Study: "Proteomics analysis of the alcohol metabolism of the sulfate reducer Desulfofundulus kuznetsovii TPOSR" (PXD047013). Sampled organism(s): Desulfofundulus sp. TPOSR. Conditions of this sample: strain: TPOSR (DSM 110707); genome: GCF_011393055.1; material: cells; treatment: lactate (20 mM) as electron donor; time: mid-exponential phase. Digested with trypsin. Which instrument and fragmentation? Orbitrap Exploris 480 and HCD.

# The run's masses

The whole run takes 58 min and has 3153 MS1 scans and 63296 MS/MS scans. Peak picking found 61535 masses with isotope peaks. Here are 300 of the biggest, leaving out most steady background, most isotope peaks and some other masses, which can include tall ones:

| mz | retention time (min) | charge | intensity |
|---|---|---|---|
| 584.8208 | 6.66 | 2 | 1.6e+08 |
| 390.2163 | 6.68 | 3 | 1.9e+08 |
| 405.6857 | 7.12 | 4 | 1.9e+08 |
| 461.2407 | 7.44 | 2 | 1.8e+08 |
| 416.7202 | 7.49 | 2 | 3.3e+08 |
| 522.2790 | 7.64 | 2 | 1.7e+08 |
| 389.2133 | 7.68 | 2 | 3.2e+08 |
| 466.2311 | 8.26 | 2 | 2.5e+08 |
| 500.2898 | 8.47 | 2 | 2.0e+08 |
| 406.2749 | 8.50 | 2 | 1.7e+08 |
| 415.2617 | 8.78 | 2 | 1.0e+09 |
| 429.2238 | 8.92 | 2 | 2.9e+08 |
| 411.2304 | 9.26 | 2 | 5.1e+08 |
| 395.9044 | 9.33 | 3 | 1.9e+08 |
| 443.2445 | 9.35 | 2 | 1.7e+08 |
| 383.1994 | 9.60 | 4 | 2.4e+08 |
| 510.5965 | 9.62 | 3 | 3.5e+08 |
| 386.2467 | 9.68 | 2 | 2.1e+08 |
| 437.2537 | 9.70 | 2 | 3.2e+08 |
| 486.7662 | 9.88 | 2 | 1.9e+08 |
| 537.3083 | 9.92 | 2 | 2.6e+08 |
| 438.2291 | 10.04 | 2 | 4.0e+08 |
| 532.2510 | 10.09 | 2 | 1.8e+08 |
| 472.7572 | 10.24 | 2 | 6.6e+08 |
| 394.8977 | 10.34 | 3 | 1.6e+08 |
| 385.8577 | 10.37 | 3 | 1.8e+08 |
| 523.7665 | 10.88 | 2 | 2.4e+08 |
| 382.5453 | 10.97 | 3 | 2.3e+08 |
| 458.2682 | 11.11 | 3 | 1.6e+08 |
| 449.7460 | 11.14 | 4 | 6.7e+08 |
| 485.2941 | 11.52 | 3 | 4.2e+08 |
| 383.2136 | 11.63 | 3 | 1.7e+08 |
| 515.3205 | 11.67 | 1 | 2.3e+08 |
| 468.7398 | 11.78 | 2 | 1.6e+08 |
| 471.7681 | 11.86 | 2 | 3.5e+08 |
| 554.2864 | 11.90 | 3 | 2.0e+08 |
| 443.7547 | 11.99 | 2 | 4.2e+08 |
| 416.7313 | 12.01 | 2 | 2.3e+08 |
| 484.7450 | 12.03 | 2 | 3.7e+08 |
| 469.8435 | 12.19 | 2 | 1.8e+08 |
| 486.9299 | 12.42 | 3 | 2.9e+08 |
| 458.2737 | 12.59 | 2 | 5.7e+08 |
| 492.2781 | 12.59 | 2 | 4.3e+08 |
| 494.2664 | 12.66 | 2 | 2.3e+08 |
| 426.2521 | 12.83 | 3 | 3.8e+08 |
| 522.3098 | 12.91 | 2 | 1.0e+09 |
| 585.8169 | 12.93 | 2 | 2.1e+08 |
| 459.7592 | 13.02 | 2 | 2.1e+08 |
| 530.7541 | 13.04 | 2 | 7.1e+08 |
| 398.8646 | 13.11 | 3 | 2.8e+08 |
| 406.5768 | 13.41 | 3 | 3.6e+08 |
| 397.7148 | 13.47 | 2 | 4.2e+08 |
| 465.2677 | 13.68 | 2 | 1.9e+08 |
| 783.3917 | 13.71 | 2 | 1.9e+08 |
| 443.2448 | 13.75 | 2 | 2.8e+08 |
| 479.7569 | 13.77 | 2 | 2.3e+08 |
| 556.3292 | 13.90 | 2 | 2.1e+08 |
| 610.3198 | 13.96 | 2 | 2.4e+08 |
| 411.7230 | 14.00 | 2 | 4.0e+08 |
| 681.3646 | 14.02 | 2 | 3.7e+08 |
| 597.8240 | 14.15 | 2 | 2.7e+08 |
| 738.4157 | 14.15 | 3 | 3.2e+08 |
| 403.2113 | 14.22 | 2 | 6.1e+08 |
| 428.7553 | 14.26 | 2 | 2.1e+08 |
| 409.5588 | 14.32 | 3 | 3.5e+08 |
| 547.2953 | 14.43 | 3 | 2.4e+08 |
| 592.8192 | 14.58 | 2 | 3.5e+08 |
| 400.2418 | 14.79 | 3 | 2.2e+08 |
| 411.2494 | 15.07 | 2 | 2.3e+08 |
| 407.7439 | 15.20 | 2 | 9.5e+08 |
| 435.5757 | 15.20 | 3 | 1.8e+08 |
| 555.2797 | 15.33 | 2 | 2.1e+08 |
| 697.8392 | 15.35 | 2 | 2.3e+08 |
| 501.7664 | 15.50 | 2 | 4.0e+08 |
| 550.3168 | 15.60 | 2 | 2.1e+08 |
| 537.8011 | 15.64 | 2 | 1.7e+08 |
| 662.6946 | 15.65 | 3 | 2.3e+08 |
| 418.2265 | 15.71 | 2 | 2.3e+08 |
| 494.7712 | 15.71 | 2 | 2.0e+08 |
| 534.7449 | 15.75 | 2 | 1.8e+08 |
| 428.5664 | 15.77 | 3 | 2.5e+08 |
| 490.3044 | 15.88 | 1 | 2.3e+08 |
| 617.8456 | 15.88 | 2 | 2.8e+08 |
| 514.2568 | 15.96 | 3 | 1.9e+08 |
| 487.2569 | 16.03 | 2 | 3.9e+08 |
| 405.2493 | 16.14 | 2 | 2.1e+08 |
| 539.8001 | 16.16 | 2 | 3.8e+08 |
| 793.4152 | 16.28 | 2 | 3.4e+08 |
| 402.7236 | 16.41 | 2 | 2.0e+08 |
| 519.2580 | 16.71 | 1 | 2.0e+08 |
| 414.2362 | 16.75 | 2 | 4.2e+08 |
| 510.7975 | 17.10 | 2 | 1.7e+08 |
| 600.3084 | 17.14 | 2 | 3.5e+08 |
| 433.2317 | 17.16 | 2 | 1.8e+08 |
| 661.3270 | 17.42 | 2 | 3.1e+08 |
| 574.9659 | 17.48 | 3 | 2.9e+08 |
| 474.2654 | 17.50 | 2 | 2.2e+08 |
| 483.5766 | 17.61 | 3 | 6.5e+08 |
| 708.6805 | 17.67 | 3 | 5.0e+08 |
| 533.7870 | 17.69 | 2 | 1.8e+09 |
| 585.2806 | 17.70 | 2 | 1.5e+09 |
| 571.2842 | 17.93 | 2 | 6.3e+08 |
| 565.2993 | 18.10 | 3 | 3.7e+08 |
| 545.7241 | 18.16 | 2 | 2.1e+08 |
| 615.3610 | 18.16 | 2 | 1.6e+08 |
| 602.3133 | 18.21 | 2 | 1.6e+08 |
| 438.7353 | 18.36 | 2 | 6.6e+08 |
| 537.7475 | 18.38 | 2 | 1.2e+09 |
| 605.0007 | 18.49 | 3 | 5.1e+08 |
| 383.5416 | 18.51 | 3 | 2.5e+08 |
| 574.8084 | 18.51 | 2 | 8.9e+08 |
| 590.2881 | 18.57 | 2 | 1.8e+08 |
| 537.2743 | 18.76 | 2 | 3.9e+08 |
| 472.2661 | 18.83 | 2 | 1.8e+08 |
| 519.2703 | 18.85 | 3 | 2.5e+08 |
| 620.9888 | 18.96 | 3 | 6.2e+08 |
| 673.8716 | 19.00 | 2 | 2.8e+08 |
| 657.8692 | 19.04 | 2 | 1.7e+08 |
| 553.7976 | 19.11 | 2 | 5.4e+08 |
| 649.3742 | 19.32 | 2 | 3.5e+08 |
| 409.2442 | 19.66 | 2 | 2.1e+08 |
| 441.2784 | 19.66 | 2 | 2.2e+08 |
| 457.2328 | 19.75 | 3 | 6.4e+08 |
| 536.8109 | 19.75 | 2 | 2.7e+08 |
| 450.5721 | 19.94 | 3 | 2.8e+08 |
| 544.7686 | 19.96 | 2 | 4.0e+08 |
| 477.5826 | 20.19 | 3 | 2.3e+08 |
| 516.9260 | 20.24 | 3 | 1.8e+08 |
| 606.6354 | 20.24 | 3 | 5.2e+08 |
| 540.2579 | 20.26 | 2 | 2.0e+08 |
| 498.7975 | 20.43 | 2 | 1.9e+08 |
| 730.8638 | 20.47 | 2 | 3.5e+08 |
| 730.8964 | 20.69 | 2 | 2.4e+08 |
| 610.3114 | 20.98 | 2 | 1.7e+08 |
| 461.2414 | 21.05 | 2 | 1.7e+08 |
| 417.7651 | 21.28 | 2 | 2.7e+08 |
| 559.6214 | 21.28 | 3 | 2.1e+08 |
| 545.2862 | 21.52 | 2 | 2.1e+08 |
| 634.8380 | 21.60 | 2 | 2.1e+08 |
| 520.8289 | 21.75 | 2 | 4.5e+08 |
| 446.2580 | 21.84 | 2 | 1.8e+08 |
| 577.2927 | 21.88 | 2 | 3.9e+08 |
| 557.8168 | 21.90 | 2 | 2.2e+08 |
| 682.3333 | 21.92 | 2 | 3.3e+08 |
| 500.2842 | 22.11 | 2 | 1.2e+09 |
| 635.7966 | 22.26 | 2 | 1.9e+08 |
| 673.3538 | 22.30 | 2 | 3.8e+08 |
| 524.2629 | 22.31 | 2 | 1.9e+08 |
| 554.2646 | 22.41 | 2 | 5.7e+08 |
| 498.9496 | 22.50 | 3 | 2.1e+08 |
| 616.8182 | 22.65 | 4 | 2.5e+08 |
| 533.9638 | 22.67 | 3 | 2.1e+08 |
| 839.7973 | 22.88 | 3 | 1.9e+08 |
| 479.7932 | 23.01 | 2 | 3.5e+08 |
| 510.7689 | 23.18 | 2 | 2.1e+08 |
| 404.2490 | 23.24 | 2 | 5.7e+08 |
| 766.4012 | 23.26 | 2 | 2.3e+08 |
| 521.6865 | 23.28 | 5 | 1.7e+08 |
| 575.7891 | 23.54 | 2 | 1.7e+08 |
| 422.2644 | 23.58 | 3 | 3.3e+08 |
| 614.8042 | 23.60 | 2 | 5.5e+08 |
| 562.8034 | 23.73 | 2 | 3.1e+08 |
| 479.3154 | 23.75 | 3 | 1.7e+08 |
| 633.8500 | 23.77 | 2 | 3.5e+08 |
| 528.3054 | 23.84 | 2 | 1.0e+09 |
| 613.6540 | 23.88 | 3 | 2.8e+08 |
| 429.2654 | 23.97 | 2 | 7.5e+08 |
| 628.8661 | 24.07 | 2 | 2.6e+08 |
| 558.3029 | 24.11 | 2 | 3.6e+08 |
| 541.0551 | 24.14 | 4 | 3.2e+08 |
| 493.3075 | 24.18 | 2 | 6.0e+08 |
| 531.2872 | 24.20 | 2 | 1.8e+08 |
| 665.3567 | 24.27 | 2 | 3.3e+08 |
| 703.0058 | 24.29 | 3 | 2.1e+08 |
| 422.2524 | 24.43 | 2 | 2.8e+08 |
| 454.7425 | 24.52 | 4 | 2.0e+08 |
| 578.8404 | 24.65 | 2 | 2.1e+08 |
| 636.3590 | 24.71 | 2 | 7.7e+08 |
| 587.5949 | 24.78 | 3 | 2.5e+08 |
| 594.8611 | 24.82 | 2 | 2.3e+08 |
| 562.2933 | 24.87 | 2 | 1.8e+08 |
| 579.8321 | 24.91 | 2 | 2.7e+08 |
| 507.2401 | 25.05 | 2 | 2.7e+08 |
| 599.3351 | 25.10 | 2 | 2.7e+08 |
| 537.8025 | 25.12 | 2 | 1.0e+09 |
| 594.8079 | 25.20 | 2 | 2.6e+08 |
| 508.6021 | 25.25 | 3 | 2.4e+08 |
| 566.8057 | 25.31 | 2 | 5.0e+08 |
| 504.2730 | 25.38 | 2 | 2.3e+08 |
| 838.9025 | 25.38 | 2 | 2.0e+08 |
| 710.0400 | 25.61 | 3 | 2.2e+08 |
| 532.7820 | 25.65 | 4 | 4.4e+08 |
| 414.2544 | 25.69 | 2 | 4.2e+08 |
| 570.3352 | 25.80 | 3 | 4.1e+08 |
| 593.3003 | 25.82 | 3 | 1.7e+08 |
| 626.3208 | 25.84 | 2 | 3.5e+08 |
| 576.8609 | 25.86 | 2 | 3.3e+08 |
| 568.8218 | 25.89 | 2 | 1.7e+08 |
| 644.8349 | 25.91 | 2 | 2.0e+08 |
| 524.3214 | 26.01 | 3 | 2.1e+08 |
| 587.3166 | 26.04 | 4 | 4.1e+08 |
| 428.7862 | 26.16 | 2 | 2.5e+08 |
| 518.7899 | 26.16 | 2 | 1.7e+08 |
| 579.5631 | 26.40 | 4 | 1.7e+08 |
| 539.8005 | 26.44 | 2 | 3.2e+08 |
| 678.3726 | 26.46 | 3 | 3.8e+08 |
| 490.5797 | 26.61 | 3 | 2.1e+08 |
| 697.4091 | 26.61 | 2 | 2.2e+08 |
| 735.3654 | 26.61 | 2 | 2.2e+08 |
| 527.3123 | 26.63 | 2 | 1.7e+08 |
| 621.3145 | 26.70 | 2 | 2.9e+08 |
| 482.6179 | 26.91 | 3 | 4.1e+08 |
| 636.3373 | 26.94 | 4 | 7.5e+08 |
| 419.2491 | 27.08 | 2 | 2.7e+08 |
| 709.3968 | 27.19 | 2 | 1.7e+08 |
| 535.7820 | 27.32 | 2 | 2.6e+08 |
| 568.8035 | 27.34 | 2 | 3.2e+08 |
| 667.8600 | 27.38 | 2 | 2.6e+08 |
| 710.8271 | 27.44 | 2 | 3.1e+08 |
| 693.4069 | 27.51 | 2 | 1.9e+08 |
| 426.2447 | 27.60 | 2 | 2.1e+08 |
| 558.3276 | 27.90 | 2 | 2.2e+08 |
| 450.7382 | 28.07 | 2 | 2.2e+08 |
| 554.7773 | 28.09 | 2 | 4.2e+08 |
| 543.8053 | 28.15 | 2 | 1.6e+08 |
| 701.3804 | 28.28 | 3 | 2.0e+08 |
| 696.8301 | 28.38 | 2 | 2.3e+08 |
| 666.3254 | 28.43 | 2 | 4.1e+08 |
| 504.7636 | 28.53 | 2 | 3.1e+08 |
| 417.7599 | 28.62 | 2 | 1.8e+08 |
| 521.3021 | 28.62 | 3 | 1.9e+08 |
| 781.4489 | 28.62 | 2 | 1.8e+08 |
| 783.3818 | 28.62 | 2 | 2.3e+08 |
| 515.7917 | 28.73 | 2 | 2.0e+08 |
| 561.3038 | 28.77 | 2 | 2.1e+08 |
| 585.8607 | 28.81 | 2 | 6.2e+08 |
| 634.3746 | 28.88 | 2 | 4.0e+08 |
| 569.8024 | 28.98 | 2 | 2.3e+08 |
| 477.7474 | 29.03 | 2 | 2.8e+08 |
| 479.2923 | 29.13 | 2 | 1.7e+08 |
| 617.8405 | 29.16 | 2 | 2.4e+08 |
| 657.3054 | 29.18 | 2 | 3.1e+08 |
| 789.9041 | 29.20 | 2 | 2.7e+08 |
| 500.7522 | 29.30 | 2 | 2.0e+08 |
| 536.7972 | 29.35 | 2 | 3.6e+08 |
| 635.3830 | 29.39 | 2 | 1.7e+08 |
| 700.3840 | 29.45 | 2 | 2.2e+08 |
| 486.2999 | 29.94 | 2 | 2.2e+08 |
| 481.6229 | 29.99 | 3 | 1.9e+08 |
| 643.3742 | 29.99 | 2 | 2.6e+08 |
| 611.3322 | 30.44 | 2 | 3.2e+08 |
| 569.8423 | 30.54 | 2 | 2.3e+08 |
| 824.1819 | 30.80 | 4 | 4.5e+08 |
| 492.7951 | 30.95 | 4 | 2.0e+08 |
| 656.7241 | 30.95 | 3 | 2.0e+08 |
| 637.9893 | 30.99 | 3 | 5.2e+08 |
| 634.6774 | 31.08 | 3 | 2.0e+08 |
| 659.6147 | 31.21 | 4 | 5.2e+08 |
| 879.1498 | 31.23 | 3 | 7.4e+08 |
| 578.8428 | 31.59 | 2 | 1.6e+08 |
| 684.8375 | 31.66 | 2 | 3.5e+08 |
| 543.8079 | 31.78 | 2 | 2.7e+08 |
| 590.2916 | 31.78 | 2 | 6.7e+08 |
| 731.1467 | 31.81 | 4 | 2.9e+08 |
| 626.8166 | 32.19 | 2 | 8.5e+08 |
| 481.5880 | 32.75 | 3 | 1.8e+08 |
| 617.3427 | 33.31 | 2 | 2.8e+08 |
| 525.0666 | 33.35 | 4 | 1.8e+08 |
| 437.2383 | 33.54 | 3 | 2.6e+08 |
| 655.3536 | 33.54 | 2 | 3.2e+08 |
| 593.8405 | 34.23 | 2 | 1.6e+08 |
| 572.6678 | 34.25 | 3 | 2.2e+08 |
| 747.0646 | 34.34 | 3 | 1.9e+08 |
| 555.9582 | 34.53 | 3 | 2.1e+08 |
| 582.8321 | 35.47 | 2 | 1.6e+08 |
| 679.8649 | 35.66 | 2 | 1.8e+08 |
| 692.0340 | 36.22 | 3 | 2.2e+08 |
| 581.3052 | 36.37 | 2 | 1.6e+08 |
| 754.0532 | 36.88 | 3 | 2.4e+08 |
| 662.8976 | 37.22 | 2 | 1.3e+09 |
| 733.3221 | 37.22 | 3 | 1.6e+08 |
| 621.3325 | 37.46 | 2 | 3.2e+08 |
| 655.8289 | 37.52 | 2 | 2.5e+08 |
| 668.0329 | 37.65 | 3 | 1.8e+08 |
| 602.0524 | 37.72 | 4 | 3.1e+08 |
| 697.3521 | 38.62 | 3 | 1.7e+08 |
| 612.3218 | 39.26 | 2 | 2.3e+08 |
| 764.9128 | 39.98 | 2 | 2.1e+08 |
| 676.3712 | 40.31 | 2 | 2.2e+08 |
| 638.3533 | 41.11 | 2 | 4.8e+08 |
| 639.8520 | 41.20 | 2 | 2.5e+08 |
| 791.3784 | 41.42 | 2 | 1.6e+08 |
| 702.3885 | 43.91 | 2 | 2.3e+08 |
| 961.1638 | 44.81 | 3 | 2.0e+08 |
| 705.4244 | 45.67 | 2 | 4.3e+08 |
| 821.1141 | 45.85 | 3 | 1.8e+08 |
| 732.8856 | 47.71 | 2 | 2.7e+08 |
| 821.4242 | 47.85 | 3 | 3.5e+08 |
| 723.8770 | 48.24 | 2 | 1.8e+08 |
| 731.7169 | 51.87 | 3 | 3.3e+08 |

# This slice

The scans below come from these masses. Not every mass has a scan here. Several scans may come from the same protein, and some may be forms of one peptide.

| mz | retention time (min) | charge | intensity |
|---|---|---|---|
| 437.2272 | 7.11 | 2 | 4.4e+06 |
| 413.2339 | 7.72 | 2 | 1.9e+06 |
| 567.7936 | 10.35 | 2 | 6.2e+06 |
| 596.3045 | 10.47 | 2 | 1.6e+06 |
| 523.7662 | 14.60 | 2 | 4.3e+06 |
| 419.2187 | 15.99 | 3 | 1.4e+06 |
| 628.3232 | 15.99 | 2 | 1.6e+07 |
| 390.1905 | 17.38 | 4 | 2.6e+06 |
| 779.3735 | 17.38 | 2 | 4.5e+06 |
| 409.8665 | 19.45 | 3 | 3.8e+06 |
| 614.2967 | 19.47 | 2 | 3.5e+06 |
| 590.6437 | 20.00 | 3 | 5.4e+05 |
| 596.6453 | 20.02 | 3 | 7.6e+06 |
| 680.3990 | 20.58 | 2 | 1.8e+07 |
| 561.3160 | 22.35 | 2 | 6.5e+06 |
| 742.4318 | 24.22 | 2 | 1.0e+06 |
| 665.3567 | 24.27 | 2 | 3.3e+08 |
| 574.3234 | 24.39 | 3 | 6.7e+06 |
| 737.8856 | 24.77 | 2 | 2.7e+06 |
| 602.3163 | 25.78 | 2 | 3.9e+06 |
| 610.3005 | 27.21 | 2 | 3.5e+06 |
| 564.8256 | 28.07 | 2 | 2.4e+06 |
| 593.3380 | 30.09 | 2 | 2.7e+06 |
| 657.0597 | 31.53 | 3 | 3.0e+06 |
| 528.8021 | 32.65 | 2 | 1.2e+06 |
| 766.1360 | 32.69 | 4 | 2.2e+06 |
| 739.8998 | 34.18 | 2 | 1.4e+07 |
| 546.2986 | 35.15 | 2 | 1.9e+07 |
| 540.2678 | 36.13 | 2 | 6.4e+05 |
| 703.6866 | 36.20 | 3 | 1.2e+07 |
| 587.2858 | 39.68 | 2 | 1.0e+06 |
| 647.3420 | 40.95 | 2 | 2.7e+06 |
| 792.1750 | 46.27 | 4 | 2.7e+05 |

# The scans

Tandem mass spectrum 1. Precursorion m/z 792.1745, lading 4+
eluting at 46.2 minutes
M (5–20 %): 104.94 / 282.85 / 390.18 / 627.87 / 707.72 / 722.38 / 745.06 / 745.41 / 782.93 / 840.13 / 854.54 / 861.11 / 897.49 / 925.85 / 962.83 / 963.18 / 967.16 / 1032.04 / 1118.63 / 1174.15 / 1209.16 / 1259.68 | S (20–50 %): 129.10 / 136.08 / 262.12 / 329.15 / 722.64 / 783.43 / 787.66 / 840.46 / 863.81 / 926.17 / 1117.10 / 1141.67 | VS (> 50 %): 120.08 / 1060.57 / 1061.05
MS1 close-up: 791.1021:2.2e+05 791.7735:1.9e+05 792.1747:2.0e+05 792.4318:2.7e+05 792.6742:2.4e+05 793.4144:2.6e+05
Putative peptide: FNQSVATAILGEEAVRGKGEFELLETLSR isolated at M+1, 90%
Matched peaks:
F immonium	120.08
b2	262.12
b3	390.18
y20+++	745.06
p-NH3++++	787.66
y23+++	840.13
y23+++ iso1	840.46
y24+++	863.81
y26+++	925.85
y18++	1032.04
y19++	1060.57
y20++	1117.10
y22++	1209.16
y23++	1259.68

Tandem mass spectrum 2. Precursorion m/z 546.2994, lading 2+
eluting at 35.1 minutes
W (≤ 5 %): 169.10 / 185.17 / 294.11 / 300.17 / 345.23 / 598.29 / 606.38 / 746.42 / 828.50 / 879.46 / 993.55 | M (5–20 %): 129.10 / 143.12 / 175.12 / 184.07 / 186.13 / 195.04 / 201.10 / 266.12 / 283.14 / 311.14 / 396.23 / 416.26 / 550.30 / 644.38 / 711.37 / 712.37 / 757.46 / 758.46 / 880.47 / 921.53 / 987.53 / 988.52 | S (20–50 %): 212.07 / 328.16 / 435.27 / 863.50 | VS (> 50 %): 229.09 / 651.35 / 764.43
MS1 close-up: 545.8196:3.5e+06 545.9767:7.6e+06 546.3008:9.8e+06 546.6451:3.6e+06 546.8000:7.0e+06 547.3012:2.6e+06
Putative peptide: NNVLTDFIR, 99%
Matched peaks:
y1	175.12
a2	201.10
b2-NH3	212.07
b2	229.09
a3	300.17
b3-NH3	311.14
b3	328.16
y3	435.27
y4	550.30
y5	651.35
y6-H2O	746.42
y6	764.43
y7	863.50
Probable second peptide in the scan: GEKPADLPALVEAIGR/3 at m/z 545.98, with y3 345.23, y4 416.26, b6 598.29, b7 711.37, y7 757.46, y8 828.50, b9 879.46

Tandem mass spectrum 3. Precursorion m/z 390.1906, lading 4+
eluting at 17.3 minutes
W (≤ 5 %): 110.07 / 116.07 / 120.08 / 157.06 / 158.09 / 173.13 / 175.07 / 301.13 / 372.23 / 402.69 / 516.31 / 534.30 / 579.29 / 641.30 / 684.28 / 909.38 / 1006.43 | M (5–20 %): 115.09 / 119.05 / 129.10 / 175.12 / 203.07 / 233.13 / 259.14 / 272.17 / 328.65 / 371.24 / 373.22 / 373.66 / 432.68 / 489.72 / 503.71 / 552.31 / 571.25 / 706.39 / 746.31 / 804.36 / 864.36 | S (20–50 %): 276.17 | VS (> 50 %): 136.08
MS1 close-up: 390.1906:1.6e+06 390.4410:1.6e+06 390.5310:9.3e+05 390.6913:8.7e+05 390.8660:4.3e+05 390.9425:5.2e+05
Putative peptide: SDKYHDPYYLTR, 85% / none of these, 15%
Matched peaks:
H immonium	110.07
Y immonium	136.08
y1-NH3	158.09
a2	175.07
y1	175.12
b2	203.07
y2-NH3	259.14
y2	276.17
internal-YH	301.13
y3-H2O	371.24
b6++	373.66
b8++	503.71
y4-H2O	534.30
y4	552.31
b6	746.31
b8	1006.43

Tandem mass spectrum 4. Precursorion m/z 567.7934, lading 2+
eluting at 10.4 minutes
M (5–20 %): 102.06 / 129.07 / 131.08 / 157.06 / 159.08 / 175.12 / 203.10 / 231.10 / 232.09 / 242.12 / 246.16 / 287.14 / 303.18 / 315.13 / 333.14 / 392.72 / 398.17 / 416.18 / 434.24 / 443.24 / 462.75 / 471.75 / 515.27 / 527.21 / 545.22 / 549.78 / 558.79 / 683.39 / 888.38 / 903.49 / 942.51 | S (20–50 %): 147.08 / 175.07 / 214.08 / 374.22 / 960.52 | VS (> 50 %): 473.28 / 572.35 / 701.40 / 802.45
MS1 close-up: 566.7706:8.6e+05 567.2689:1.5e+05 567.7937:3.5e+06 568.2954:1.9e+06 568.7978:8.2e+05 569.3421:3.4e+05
Putative peptide: SSGTTEVVAQR, 99%
Matched peaks:
E immonium	102.06
internal-GT-CO	131.08
a2	147.08
b2-H2O	157.06
internal-GT	159.08
b2	175.07
y1	175.12
internal-TT	203.10
b3-H2O	214.08
internal-TE	231.10
b3	232.09
y2	303.18
b4-H2O	315.13
b4	333.14
y3	374.22
y7-H2O++	392.72
b5-H2O	416.18
y8-H2O++	443.24
y9-H2O++	471.75
y4	473.28
y10-H2O++	515.27
b6-H2O	545.22
p-H2O++	558.79
y5	572.35
y6-H2O	683.39
y6	701.40
y7	802.45
y8	903.49
y9-H2O	942.51
y9	960.52

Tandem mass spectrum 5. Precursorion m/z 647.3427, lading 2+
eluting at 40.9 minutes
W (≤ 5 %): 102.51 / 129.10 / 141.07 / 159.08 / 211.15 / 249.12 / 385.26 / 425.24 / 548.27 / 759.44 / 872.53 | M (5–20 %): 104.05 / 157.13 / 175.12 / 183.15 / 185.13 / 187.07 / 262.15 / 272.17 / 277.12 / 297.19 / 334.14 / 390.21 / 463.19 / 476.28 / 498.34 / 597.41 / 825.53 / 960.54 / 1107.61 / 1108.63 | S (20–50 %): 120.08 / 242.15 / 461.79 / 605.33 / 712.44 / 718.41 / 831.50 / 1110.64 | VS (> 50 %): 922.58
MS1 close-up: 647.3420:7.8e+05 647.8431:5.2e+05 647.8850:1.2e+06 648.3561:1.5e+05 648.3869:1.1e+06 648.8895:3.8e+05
Putative peptide: GEFELLETLSR, 99%
Matched peaks:
F immonium	120.08
a2	159.08
y1	175.12
b2	187.07
y2	262.15
b3	334.14
internal-FEL	390.21
b4	463.19
y4	476.28
y5	605.33
y6	718.41
y7	831.50
y8	960.54
y9	1107.61

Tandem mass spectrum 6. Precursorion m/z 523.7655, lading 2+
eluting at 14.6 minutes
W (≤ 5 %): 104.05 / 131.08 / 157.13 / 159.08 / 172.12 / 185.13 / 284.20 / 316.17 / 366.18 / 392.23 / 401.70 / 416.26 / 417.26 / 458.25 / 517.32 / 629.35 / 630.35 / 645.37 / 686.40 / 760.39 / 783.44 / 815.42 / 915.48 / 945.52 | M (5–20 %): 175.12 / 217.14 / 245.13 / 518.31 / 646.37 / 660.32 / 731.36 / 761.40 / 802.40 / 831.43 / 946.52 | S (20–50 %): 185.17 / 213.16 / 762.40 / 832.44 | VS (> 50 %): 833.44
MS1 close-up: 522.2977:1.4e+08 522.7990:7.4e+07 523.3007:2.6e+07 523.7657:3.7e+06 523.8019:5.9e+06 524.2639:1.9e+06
Putative peptide: MLAASFHNR, 99%
Matched peaks:
M immonium	104.05
y1	175.12
a2	217.14
b2	245.13
b3	316.17
y6++	366.18
y7++	401.70
y8++	458.25
y5	660.32
y6	731.36
y7	802.40
y8	915.48
Probable second peptide in the scan: VLADQTQIR/2 at m/z 522.30, with b2 213.16, b3 284.20, y3 416.26, y5 645.37, y6 760.39, y7 831.43

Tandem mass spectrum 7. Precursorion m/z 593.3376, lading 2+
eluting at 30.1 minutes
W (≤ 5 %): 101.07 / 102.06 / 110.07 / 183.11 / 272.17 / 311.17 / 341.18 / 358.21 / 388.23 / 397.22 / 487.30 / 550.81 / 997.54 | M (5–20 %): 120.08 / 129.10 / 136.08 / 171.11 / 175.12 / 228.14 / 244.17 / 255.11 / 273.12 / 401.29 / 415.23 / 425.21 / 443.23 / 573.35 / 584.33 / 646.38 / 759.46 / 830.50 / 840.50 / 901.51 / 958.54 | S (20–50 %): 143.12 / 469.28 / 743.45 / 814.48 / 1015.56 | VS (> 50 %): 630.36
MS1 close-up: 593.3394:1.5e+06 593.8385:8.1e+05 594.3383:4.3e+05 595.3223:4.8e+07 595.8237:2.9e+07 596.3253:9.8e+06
Putative peptide: GLGGSAIGGDLLR, 99%
Matched peaks:
a2	143.12
b2	171.11
y1	175.12
b3	228.14
internal-GGSA	273.12
y3	401.29
a6	415.23
b6-H2O	425.21
b6	443.23
p-H2O++	584.33
y6	630.36
y7	743.45
y8	814.48
y9	901.51
y10	958.54
y11-H2O	997.54
y11	1015.56

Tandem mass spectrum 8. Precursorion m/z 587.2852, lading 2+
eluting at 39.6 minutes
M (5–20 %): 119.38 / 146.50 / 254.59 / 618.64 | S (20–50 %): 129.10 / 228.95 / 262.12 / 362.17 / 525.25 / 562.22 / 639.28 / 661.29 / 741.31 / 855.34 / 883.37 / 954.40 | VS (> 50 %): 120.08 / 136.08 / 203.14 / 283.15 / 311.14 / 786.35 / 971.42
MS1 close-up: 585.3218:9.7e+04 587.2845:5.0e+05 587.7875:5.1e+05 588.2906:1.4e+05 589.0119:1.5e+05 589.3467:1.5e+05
Putative peptide: YFVDNFNAIA, 80% / none of these, 20%
Matched peaks:
F immonium	120.08
Y immonium	136.08
y2	203.14
internal-NF	262.12
a2	283.15
b2	311.14
b5	639.28
b6	786.35
b7-NH3	883.37
b8-NH3	954.40
b8	971.42

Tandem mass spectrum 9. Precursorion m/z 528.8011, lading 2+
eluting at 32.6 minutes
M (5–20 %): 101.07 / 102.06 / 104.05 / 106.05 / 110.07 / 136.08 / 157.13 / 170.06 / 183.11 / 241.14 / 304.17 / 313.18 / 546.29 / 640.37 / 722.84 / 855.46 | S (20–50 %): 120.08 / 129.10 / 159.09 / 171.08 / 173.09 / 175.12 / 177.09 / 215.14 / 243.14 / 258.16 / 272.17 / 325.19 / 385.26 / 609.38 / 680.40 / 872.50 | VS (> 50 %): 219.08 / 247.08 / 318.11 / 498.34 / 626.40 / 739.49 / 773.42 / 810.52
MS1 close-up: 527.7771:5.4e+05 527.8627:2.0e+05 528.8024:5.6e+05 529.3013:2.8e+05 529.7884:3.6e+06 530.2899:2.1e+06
Putative peptide: DMALQILPR, 99%
Matched peaks:
Q immonium	101.07
M immonium	104.05
y1	175.12
a2	219.08
b2	247.08
y2	272.17
b3	318.11
y3	385.26
y4	498.34
y5-NH3	609.38
y5	626.40
y6	739.49
y7	810.52

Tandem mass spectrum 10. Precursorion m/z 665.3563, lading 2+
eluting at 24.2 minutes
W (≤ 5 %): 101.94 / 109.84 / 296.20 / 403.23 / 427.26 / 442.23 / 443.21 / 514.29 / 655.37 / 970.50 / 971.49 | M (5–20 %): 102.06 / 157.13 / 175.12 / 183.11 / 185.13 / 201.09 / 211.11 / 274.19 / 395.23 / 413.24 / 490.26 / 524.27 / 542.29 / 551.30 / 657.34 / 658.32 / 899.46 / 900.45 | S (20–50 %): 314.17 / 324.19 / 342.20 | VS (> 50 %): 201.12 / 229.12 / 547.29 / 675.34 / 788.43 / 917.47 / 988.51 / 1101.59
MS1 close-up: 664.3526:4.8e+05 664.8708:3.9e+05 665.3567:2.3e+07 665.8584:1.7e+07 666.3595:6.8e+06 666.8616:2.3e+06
Putative peptide: EVLAEIQGSEVR, 99%
Matched peaks:
a1	102.06
internal-LA-CO	157.13
y1	175.12
internal-LA	185.13
internal-AE	201.09
a2	201.12
b2-H2O	211.11
b2	229.12
y2	274.19
internal-LAE	314.17
b3-H2O	324.19
b3	342.20
b4-H2O	395.23
y3	403.23
b4	413.24
internal-LAEI	427.26
internal-AEIQ	442.23
y4	490.26
a5	514.29
b5-H2O	524.27
b5	542.29
y5	547.29
y10++	551.30
b6	655.37
y6-H2O	657.34
y6-NH3	658.32
y6	675.34
y7	788.43
y8-H2O	899.46
y8-NH3	900.45
y8	917.47
y9-H2O	970.50
y9-NH3	971.49
y9	988.51
y10	1101.59

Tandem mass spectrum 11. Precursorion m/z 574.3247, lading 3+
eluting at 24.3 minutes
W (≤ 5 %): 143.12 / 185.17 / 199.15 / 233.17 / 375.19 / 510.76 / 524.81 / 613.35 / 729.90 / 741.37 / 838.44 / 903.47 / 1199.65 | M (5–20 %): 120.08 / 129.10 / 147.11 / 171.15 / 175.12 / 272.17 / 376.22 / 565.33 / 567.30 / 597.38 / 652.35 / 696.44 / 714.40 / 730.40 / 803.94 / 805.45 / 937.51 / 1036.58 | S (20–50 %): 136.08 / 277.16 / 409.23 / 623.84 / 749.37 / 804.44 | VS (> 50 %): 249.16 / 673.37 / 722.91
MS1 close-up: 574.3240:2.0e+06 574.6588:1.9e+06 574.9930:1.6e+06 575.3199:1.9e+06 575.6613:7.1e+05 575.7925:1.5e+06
Putative peptide: LYVVILRDPQDHPR, 99%
Matched peaks:
Y immonium	136.08
internal-VV-CO	171.15
y1	175.12
internal-VV	199.15
a2	249.16
y2	272.17
b2	277.16
y6++	375.19
b3	376.22
y3	409.23
y8++	510.76
y9++	567.30
y10++	623.84
y11++	673.37
y12-NH3++	714.40
y12++	722.91
y6	749.37
y13++	804.44

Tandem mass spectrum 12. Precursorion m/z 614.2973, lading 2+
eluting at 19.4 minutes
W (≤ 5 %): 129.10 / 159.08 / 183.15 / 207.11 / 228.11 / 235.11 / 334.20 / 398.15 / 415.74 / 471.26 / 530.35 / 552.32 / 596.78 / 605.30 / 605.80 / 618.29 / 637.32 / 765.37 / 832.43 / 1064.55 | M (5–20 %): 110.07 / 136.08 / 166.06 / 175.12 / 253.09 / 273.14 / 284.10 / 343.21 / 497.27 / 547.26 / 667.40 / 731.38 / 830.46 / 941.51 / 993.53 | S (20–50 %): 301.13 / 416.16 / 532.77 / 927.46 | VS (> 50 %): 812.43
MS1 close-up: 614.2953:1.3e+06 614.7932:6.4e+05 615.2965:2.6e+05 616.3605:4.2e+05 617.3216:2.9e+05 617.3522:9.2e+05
Relative to scan 3, this peptide measures about 330.15 Da lighter. Shared peaks include that scan's y1 and y4. Moved by the same mass: that scan's b6 to 416.16 (b3 here).
Putative peptide: YHDPYYLTR, 99%
Matched peaks:
H immonium	110.07
Y immonium	136.08
y1	175.12
internal-HD	253.09
a2	273.14
b2	301.13
b3-H2O	398.15
b3	416.16
y8++	532.77
y4	552.32
y6	812.43
y7	927.46

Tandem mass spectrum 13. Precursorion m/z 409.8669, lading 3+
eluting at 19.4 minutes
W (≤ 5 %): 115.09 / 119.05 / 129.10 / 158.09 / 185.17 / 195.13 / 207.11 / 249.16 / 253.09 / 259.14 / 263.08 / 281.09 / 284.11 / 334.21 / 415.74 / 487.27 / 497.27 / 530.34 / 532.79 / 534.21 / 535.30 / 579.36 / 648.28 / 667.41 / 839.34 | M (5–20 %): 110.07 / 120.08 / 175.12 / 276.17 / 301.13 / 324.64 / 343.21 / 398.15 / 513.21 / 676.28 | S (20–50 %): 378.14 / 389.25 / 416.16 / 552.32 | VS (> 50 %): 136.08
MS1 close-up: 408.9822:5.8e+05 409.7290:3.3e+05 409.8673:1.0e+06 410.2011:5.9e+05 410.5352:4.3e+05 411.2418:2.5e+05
The same neutral mass as scan 12, at another charge and at about the same time. Shared peaks include that scan's b2, b3, y1 and y4.
Putative peptide: YHDPYYLTR, 99%
Matched peaks:
H immonium	110.07
Y immonium	136.08
y1-NH3	158.09
y1	175.12
y3++	195.13
internal-HD	253.09
y2-NH3	259.14
y2	276.17
b2	301.13
y3	389.25
b3-H2O	398.15
b3	416.16
b4	513.21
y4	552.32
a5	648.28
b5	676.28
b6	839.34

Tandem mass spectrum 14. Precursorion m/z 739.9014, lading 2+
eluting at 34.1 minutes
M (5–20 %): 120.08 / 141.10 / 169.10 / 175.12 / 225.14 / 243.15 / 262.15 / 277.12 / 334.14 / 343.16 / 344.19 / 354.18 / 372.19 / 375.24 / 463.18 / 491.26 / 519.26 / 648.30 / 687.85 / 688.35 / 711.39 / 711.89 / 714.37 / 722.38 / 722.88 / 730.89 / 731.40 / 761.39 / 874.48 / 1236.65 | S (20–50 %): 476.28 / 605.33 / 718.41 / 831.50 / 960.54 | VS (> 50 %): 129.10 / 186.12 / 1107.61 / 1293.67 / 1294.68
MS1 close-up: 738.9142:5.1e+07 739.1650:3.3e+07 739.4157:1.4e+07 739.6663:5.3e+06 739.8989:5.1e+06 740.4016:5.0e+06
Against scan 5, the neutral mass is about 185.12 Da heavier. The peaks in common include scan 5's y1, y2, y4, y5, y6, y7, y8 and y9. Shifted by that mass: scan 5's b2 to 372.19 (b4 here), b3 to 519.26 (b5 here), b4 to 648.30 (b6 here).
Putative peptide: GKGEFELLETLSR, 99%
Matched peaks:
F immonium	120.08
b2-NH3	169.10
y1	175.12
b2	186.12
b3-H2O	225.14
b3	243.15
y2	262.15
internal-EF	277.12
internal-GEF	334.14
a4	344.19
b4-H2O	354.18
b4	372.19
y3	375.24
internal-GEFE	463.18
y4	476.28
a5	491.26
b5	519.26
y5	605.33
b6	648.30
y12++	711.39
y6	718.41
p-H2O++	730.89
b7	761.39
y7	831.50
b8	874.48
y8	960.54
y9	1107.61
y10	1236.65
y11	1293.67
y11 iso1	1294.68

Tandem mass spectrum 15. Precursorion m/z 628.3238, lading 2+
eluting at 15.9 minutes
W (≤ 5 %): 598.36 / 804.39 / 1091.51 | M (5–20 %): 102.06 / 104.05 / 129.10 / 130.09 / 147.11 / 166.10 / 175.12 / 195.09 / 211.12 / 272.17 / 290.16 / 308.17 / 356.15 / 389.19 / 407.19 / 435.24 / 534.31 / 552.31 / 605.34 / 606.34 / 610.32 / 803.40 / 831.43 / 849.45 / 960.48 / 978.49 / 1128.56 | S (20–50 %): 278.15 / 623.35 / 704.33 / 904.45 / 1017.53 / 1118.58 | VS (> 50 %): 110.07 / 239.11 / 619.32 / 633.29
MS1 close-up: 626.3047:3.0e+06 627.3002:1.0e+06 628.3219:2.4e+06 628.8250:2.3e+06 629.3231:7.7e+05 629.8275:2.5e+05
Putative peptide: HTLTVAPEEMK, 99%
Matched peaks:
E immonium	102.06
M immonium	104.05
H immonium	110.07
y1-H2O	129.10
y1-NH3	130.09
y1	147.11
a2	211.12
b2	239.11
y2	278.15
internal-PEE	356.15
y3-H2O	389.19
y3	407.19
b4-H2O	435.24
b5-H2O	534.31
b5	552.31
b6-H2O	605.34
p-H2O++	619.32
b6	623.35
y5	633.29
y6	704.33
y7	803.40
b8	849.45
y8	904.45
b9-H2O	960.48
b9	978.49
y9	1017.53
y10	1118.58

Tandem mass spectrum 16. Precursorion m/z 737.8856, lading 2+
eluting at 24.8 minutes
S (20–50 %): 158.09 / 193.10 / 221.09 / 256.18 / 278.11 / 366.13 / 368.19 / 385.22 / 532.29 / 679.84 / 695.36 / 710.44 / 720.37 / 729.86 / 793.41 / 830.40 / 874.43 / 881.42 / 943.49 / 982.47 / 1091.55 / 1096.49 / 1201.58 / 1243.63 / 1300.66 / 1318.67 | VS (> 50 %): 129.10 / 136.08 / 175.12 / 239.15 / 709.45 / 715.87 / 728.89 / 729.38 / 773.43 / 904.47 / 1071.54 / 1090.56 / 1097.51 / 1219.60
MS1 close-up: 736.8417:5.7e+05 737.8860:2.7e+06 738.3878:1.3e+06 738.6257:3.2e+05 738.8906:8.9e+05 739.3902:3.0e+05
Putative peptide: VREWMGALQTAGR, 99%
Matched peaks:
y1-NH3	158.09
y1	175.12
b2-NH3	239.15
b2	256.18
b3-NH3	368.19
b3	385.22
y5	532.29
y12-NH3++	679.84
p-H2O++	728.89
p-NH3++	729.38
y8	773.43
b7	830.40
y9	904.47
b8	943.49
b9	1071.54
y10	1090.56
y11-H2O	1201.58
y11	1219.60
b11	1243.63
b12	1300.66

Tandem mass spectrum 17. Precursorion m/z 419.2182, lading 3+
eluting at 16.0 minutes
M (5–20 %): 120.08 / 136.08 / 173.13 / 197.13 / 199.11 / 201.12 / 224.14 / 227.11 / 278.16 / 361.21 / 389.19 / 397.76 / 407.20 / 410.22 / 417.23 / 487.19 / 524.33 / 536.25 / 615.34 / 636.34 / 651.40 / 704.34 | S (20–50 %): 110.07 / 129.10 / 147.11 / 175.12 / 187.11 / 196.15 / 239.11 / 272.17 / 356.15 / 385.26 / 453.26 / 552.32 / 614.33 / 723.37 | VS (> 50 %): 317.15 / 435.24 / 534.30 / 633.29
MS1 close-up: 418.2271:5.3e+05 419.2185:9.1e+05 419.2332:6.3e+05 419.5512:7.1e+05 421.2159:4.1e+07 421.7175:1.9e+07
The same neutral mass as scan 15, in a different charge state and at about the same time. The peaks in common include that scan's b2, b5, y1, y2, y3, y5 and y6.
Putative peptide: HTLTVAPEEMK, 99%
Matched peaks:
H immonium	110.07
y1-H2O	129.10
y1	147.11
internal-TV-CO	173.13
internal-PE-CO	199.11
internal-TV	201.12
internal-PE	227.11
b2	239.11
y2	278.16
y5++	317.15
internal-PEE	356.15
y3-H2O	389.19
y3	407.20
b4-H2O	435.24
internal-PEEM	487.19
b5-H2O	534.30
y4	536.25
b5	552.32
y5	633.29
y6	704.34

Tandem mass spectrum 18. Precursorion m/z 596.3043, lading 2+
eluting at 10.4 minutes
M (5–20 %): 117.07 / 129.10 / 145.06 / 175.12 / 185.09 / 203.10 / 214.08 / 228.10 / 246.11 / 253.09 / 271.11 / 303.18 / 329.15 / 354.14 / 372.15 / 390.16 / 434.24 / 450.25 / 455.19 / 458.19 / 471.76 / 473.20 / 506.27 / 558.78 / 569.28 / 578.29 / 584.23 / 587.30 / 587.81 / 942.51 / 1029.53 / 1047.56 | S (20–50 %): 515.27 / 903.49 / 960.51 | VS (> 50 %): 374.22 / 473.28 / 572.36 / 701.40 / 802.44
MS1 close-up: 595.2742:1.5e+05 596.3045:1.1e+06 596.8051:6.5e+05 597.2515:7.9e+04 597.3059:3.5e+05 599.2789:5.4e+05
Against scan 4, this peptide measures about 57.02 Da heavier. The peaks in common include scan 4's y2, y3, y4, y5, y6, y7, y8 and y9. Moved by the same mass: that scan's b4 to 390.16 (b5 here).
Putative peptide: GSSGTTEVVAQR, 99%
Matched peaks:
a2	117.07
b2	145.06
y1	175.12
internal-TT-H2O	185.09
internal-TT	203.10
b3-H2O	214.08
internal-SGT-H2O	228.10
internal-SGT	246.11
b4-H2O	271.11
y2	303.18
b5-H2O	372.15
y3	374.22
b5	390.16
y9-H2O++	471.76
b6-H2O	473.20
y4	473.28
y10-H2O++	515.27
y11-H2O++	558.78
y5	572.36
p-H2O++	587.30
y6	701.40
y7	802.44
y8	903.49
y9-H2O	942.51
y9	960.51
y10-H2O	1029.53
y10	1047.56

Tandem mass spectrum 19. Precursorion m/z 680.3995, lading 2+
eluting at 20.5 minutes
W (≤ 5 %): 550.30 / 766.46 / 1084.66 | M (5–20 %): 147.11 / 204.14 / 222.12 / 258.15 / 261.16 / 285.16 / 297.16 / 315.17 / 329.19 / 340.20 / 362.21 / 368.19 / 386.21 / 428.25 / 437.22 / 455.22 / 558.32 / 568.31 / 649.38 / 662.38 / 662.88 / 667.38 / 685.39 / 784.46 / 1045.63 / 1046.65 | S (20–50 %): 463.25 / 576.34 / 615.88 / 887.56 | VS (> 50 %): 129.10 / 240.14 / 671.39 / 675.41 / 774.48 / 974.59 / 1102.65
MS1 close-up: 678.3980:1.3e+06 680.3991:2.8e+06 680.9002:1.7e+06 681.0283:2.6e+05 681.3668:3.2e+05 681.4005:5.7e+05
Putative peptide: EKGASLVVLTTGGK, 99%
Matched peaks:
y1-H2O	129.10
y1	147.11
y2	204.14
b2-H2O	240.14
b2	258.15
y3	261.16
b3-H2O	297.16
b3	315.17
internal-GASL	329.19
y4	362.21
b4-H2O	368.19
b4	386.21
b5-H2O	455.22
y5	463.25
y6-H2O	558.32
b6-H2O	568.31
y6	576.34
y13++	615.88
b7-H2O	667.38
p-H2O++	671.39
y7	675.41
b7	685.39
b8-H2O	766.46
y8	774.48
b8	784.46
y9	887.56
y10	974.59
y11	1045.63
y12	1102.65

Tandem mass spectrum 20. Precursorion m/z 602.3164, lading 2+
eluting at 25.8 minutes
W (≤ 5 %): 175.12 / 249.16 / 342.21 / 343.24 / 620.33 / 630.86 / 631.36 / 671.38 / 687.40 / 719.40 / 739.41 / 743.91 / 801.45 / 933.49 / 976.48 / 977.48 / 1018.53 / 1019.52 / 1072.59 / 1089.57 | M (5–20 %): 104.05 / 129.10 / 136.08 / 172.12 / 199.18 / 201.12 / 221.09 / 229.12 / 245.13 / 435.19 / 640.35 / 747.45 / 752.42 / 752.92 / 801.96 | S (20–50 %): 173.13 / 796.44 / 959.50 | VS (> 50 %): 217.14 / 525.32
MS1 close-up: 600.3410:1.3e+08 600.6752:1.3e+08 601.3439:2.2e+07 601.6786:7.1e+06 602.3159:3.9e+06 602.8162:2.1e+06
Putative peptide: MLYGVDPGPVR, 99%
Matched peaks:
M immonium	104.05
Y immonium	136.08
y1	175.12
a2	217.14
internal-YG	221.09
b2	245.13
internal-YGVD	435.19
y5	525.32
y6	640.35
y7	739.41
y8	796.44
y9	959.50
y10	1072.59

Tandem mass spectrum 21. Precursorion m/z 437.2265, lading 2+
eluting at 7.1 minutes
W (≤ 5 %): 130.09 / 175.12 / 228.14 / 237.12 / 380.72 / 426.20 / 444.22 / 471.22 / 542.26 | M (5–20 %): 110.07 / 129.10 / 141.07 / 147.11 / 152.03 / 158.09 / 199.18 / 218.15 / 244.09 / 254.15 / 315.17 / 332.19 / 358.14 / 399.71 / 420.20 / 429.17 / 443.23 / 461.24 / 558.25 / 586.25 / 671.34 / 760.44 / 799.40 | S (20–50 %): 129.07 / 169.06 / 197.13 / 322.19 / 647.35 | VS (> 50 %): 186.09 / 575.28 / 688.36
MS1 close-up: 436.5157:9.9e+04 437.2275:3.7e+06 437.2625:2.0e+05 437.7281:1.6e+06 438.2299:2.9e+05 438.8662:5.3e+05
Putative peptide: GQINENAK, 99%
Matched peaks:
y1-H2O	129.10
y1-NH3	130.09
y1	147.11
a2	158.09
b2-NH3	169.06
b2	186.09
y2	218.15
internal-IN	228.14
internal-NE	244.09
y3-NH3	315.17
y3	332.19
internal-NEN	358.14
y7-H2O++	399.71
internal-NENA	429.17
y4-H2O	443.23
y4	461.24
internal-INEN	471.22
b5	542.26
y5-NH3	558.25
y5	575.28
y6-NH3	671.34
y6	688.36
y7-NH3	799.40

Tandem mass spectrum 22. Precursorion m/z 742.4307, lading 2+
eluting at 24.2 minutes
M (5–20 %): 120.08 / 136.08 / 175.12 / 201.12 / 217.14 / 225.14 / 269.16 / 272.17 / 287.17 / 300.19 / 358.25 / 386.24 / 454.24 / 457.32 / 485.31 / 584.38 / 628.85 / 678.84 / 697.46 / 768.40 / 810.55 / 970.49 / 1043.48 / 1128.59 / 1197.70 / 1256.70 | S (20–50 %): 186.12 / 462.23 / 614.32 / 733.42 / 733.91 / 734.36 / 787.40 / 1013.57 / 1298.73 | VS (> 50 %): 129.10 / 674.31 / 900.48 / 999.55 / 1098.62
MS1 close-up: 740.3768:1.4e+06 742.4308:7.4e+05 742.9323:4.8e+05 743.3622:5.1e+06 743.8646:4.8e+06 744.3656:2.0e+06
Putative peptide: GKTVVVLLPDTGER, 99%
Matched peaks:
y1	175.12
b2	186.12
internal-TV	201.12
b3-H2O	269.16
b3	287.17
internal-TVV	300.19
a4	358.25
b4	386.24
y4	462.23
b5	485.31
b6	584.38
y6	674.31
b7	697.46
p-H2O++	733.42
p-NH3++	733.91
y7	787.40
b8	810.55
y8	900.48
y9	999.55
y10	1098.62
y11	1197.70
y12	1298.73

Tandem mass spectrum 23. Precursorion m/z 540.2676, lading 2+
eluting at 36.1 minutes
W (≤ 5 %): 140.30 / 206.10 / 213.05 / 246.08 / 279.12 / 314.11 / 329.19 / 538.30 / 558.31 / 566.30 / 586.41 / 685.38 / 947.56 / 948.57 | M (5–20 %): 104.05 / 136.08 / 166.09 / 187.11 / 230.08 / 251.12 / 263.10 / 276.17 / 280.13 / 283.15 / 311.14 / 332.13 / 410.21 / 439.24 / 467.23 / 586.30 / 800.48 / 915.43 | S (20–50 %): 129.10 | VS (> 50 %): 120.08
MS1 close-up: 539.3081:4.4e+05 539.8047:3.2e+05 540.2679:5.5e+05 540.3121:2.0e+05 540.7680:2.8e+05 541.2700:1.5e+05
Putative peptide: FKYFVDNF, 99%
Matched peaks:
F immonium	120.08
Y immonium	136.08
y1	166.09
internal-DN	230.08
y2-NH3	263.10
b2	276.17
y2	280.13
internal-YF-CO	283.15
internal-YF	311.14
internal-YFV	410.21
b3	439.24
a4	558.31
b4	586.30
b5	685.38
y7-NH3	915.43

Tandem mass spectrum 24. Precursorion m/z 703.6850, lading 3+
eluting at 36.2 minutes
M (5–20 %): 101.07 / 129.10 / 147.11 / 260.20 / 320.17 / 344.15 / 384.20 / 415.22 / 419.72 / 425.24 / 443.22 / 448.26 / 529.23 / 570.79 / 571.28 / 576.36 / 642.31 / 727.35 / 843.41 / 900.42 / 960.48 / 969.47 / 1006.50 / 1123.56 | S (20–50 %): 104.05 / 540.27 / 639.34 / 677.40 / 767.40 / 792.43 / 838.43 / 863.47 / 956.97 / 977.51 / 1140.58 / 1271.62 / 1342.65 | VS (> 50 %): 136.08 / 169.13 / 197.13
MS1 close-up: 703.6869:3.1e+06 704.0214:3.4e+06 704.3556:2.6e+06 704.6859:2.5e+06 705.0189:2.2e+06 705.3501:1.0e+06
Putative peptide: no reliable match

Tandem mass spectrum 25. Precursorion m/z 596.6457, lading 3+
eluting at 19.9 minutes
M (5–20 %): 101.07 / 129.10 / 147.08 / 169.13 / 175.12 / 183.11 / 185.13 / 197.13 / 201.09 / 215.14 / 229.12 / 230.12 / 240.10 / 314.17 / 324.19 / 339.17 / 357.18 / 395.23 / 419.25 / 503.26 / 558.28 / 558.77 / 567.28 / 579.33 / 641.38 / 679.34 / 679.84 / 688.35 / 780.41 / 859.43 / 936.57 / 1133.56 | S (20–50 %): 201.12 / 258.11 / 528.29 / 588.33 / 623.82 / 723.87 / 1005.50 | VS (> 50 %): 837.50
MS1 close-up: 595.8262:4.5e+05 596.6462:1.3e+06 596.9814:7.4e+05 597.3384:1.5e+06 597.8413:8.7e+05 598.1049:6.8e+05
Against scan 10, the neutral mass is about 458.22 Da heavier. The peaks in common include that scan's b2. Moved by the same mass, divided by the ion's charge: scan 10's y5 to 1005.50 (y9 here), y6 to 1133.56 (y10 here), y10++ to 780.41 (y14++ here).
Putative peptide: EVLAEIQGSEVRSDKQ, 90%
Matched peaks:
Q immonium	101.07
y1	147.08
internal-LA	185.13
internal-AE	201.09
a2	201.12
b2	229.12
y4-H2O++	230.12
internal-LAE	314.17
b3-H2O	324.19
b4-H2O	395.23
y9++	503.26
y10-H2O++	558.28
y10-NH3++	558.77
y10++	567.28
y11++	623.82
y12-H2O++	679.34
y12-NH3++	679.84
y12++	688.35
y13++	723.87
y14++	780.41
y9	1005.50
y10	1133.56

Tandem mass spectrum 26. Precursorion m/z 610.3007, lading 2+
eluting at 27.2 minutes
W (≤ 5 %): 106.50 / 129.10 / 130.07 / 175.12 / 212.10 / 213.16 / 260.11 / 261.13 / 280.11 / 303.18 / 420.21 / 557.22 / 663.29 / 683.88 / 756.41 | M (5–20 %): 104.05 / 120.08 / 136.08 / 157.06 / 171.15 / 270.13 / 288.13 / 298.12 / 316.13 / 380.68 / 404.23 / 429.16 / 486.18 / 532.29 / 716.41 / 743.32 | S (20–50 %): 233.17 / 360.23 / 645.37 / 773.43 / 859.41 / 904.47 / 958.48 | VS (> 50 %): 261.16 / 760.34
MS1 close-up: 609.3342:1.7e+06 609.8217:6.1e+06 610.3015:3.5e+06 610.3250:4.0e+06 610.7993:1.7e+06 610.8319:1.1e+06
Against scan 16, this peptide measures about 255.17 Da lighter. Shared peaks include scan 16's y1, y5, y8 and y9.
Putative peptide: EWMGALQTAGR, 99%
Matched peaks:
M immonium	104.05
y1	175.12
internal-MGA	260.11
a2	288.13
b2-H2O	298.12
y3	303.18
b2	316.13
y4	404.23
b3-H2O	429.16
b4-H2O	486.18
y5	532.29
b5-H2O	557.22
y6	645.37
y7	716.41
y8-NH3	756.41
y8	773.43
y9	904.47

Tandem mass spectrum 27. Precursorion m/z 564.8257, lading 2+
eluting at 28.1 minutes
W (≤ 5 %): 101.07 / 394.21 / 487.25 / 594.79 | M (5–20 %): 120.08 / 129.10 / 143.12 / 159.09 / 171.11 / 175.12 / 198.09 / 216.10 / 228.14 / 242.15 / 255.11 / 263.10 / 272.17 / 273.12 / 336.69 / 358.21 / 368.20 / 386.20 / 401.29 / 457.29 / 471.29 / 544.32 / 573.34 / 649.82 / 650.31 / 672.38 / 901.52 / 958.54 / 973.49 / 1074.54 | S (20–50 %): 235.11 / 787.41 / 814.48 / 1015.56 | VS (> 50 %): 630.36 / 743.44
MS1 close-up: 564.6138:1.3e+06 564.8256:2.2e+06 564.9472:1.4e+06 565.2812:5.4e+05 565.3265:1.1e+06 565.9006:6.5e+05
Compared with scan 7, this peptide measures about 57.02 Da lighter. The peaks in common include that scan's y1, y3, y6, y7, y8, y9, y10 and y11. Shifted by that mass: scan 7's b3 to 171.11 (b2 here), b6 to 386.20 (b5 here).
Putative peptide: LGGSAIGGDLLR, 99%
Matched peaks:
a2	143.12
b2	171.11
y1	175.12
internal-GSA-H2O	198.09
internal-GSA	216.10
b3	228.14
internal-AIG	242.15
internal-GGSA	273.12
a5	358.21
b5-H2O	368.20
b5	386.20
y3	401.29
y5	573.34
y6	630.36
y7	743.44
y8	814.48
y9	901.52
y10	958.54
y11	1015.56

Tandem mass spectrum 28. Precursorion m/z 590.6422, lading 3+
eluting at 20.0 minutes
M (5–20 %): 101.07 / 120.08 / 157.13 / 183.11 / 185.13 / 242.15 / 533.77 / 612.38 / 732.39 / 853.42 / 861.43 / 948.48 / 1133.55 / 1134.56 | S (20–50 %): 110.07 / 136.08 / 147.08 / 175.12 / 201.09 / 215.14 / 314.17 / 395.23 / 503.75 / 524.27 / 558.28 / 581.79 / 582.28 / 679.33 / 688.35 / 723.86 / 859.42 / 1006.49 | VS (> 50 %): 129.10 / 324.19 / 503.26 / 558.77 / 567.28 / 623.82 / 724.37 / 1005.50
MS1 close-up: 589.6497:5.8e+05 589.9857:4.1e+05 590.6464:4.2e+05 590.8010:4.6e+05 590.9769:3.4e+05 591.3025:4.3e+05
Compared with scan 25, the neutral mass is about 18.01 Da lighter. The peaks in common include that scan's y1, y9, y9++, y10, y10++, y11++, y12++ and y13++.
Putative peptide: [Glu->pyro-Glu]-EVLAEIQGSEVRSDKQ, 75% / none of these, 25%
Matched peaks:
Q immonium	101.07
y1	147.08
internal-LA-CO	157.13
a2	183.11
internal-LA	185.13
internal-AE	201.09
internal-IQ	242.15
internal-LAE	314.17
b3	324.19
b4	395.23
y9++	503.26
b5	524.27
y10-H2O++	558.28
y10-NH3++	558.77
y10++	567.28
y11++	623.82
y12-H2O++	679.33
y12++	688.35
y13++	723.86
y6	732.39
y7	861.43
y8	948.48
y9	1005.50
y10	1133.55
y10 iso1	1134.56

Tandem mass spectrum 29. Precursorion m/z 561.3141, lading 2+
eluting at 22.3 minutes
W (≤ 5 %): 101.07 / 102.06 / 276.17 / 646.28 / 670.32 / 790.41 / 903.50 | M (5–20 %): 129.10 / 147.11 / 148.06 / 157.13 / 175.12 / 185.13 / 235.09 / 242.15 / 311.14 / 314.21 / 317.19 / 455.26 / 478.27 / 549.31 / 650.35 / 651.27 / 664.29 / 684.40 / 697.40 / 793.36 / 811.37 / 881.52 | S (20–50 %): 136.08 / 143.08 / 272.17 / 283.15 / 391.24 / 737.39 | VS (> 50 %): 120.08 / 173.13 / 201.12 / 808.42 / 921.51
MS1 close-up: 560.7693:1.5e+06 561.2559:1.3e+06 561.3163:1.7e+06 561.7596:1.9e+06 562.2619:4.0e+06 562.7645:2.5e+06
Putative peptide: TVIASTASPFK, 80% / TVLASTASPFK, 15%
The sequence fits with Ile and with Leu.
Matched peaks for the leading candidate:
F immonium	120.08
y1-H2O	129.10
y1	147.11
internal-IA-CO	157.13
a2	173.13
internal-IA	185.13
b2	201.12
y2-H2O	276.17
b3	314.21
y3	391.24
y4	478.27
y5	549.31
y6	650.35
y7	737.39
y8-H2O	790.41
y8	808.42
y9-H2O	903.50
y9	921.51

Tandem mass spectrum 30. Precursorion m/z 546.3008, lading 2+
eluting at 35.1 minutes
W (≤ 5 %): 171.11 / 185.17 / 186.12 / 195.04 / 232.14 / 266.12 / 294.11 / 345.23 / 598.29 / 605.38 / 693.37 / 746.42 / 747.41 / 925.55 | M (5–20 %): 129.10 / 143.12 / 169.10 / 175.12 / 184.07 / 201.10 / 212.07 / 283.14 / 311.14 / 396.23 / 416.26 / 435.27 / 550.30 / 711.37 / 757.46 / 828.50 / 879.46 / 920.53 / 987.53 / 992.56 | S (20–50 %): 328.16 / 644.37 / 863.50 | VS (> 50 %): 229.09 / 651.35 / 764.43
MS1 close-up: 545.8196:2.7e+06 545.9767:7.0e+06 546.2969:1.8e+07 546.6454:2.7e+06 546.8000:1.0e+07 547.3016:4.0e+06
The same precursor as scan 2 and at about the same time. The peaks in common include that scan's b2, b3, y1, y3, y4, y5, y6 and y7.
Putative peptide: NNVLTDFIR, 99%
Matched peaks:
y1	175.12
a2	201.10
b2-NH3	212.07
b2	229.09
b3-NH3	311.14
b3	328.16
y3	435.27
y4	550.30
y5	651.35
y6-H2O	746.42
y6-NH3	747.41
y6	764.43
y7	863.50
Probable second peptide in the scan: GEKPADLPALVEAIGR/3 at m/z 545.98, with y2 232.14, y3 345.23, y4 416.26, b6 598.29, y6 644.37, b7 711.37, y7 757.46, y8 828.50, b9 879.46, y9 925.55

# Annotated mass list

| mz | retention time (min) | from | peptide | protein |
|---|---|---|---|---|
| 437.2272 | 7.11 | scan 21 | GQINENAK | Bifunctional phosphoglucose/phosphomannose isomerase (A0A1M6C3N7) |
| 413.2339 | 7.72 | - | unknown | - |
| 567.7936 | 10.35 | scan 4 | SSGTTEVVAQR | Bifunctional phosphoglucose/phosphomannose isomerase (A0A1M6C3N7) |
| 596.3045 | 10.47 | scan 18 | GSSGTTEVVAQR | Bifunctional phosphoglucose/phosphomannose isomerase (A0A1M6C3N7) |
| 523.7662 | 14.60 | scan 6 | MLAASFHNR | Bifunctional phosphoglucose/phosphomannose isomerase (A0A1M6C3N7) |
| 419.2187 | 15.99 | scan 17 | HTLTVAPEEMK | Threonine synthase (A0A1M6ALV0) |
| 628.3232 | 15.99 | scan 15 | HTLTVAPEEMK | Threonine synthase (A0A1M6ALV0) |
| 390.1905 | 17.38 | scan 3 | SDKYHDPYYLTR | 4Fe-4S dicluster domain-containing protein (A0A1M6DMA9) |
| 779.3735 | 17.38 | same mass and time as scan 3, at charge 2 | SDKYHDPYYLTR | 4Fe-4S dicluster domain-containing protein (A0A1M6DMA9) |
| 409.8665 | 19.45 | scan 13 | YHDPYYLTR | 4Fe-4S dicluster domain-containing protein (A0A1M6DMA9) |
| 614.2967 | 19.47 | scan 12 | YHDPYYLTR | 4Fe-4S dicluster domain-containing protein (A0A1M6DMA9) |
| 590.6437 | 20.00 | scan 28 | [Glu->pyro-Glu]-EVLAEIQGSEVRSDKQ (uncertain) | 4Fe-4S dicluster domain-containing protein (A0A1M6DMA9), if the peptide is right |
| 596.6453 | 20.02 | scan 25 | EVLAEIQGSEVRSDKQ | 4Fe-4S dicluster domain-containing protein (A0A1M6DMA9) |
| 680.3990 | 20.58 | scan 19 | EKGASLVVLTTGGK | Bifunctional phosphoglucose/phosphomannose isomerase (A0A1M6C3N7) |
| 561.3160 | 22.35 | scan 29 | TVIASTASPFK (I or L uncertain) | Threonine synthase (A0A1M6ALV0) |
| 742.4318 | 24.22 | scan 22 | GKTVVVLLPDTGER | cysK |
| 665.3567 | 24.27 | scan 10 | EVLAEIQGSEVR | 4Fe-4S dicluster domain-containing protein (A0A1M6DMA9) |
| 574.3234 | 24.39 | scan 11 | LYVVILRDPQDHPR | Bifunctional phosphoglucose/phosphomannose isomerase (A0A1M6C3N7) |
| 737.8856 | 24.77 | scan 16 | VREWMGALQTAGR | Threonine synthase (A0A1M6ALV0) |
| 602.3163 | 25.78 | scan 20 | MLYGVDPGPVR | Bifunctional phosphoglucose/phosphomannose isomerase (A0A1M6C3N7) |
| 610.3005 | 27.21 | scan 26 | EWMGALQTAGR | Threonine synthase (A0A1M6ALV0) |
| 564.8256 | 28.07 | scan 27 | LGGSAIGGDLLR | Bifunctional phosphoglucose/phosphomannose isomerase (A0A1M6C3N7) |
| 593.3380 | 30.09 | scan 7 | GLGGSAIGGDLLR | Bifunctional phosphoglucose/phosphomannose isomerase (A0A1M6C3N7) |
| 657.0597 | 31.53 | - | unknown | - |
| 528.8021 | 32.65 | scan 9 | DMALQILPR | Threonine synthase (A0A1M6ALV0) |
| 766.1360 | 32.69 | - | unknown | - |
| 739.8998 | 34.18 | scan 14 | GKGEFELLETLSR | Threonine synthase (A0A1M6ALV0) |
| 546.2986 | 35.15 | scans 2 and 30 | NNVLTDFIR | Threonine synthase (A0A1M6ALV0) |
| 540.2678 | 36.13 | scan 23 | FKYFVDNF | 4Fe-4S dicluster domain-containing protein (A0A1M6DMA9) |
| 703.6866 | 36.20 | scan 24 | unknown | - |
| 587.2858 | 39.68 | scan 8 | YFVDNFNAIA (uncertain) | 4Fe-4S dicluster domain-containing protein (A0A1M6DMA9), if the peptide is right |
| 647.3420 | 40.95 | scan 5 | GEFELLETLSR | Threonine synthase (A0A1M6ALV0) |
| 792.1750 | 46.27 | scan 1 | FNQSVATAILGEEAVRGKGEFELLETLSR isolated at M+1 | Threonine synthase (A0A1M6ALV0) |

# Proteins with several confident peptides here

- Scans 1, 2, 5, 9, 14, 15, 16, 17, 26, 29 and 30: 9 peptides of Threonine synthase (SAMN02745219_00187, A0A1M6ALV0, Desulfofundulus thermosubterraneus). These scans cover residues 114-122, 296-304, 345-357, 421-460 and 480-490 of its 501 residues.
- Scans 3, 10, 12, 13, 23 and 25: 5 peptides of 4Fe-4S dicluster domain-containing protein (SAMN02745219_00970, A0A1M6DMA9, Desulfofundulus thermosubterraneus). These scans cover residues 108-119, 296-303 and 326-341 of its 341 residues. Scans 8 and 28 may belong here too.
- Scans 4, 6, 7, 11, 18, 19, 20, 21 and 27: 9 peptides of Bifunctional phosphoglucose/phosphomannose isomerase (SAMN02745219_00584, A0A1M6C3N7, Desulfofundulus thermosubterraneus). These scans cover residues 54-66, 116-129, 205-213, 219-230, 233-240, 269-282 and 331-341 of its 353 residues.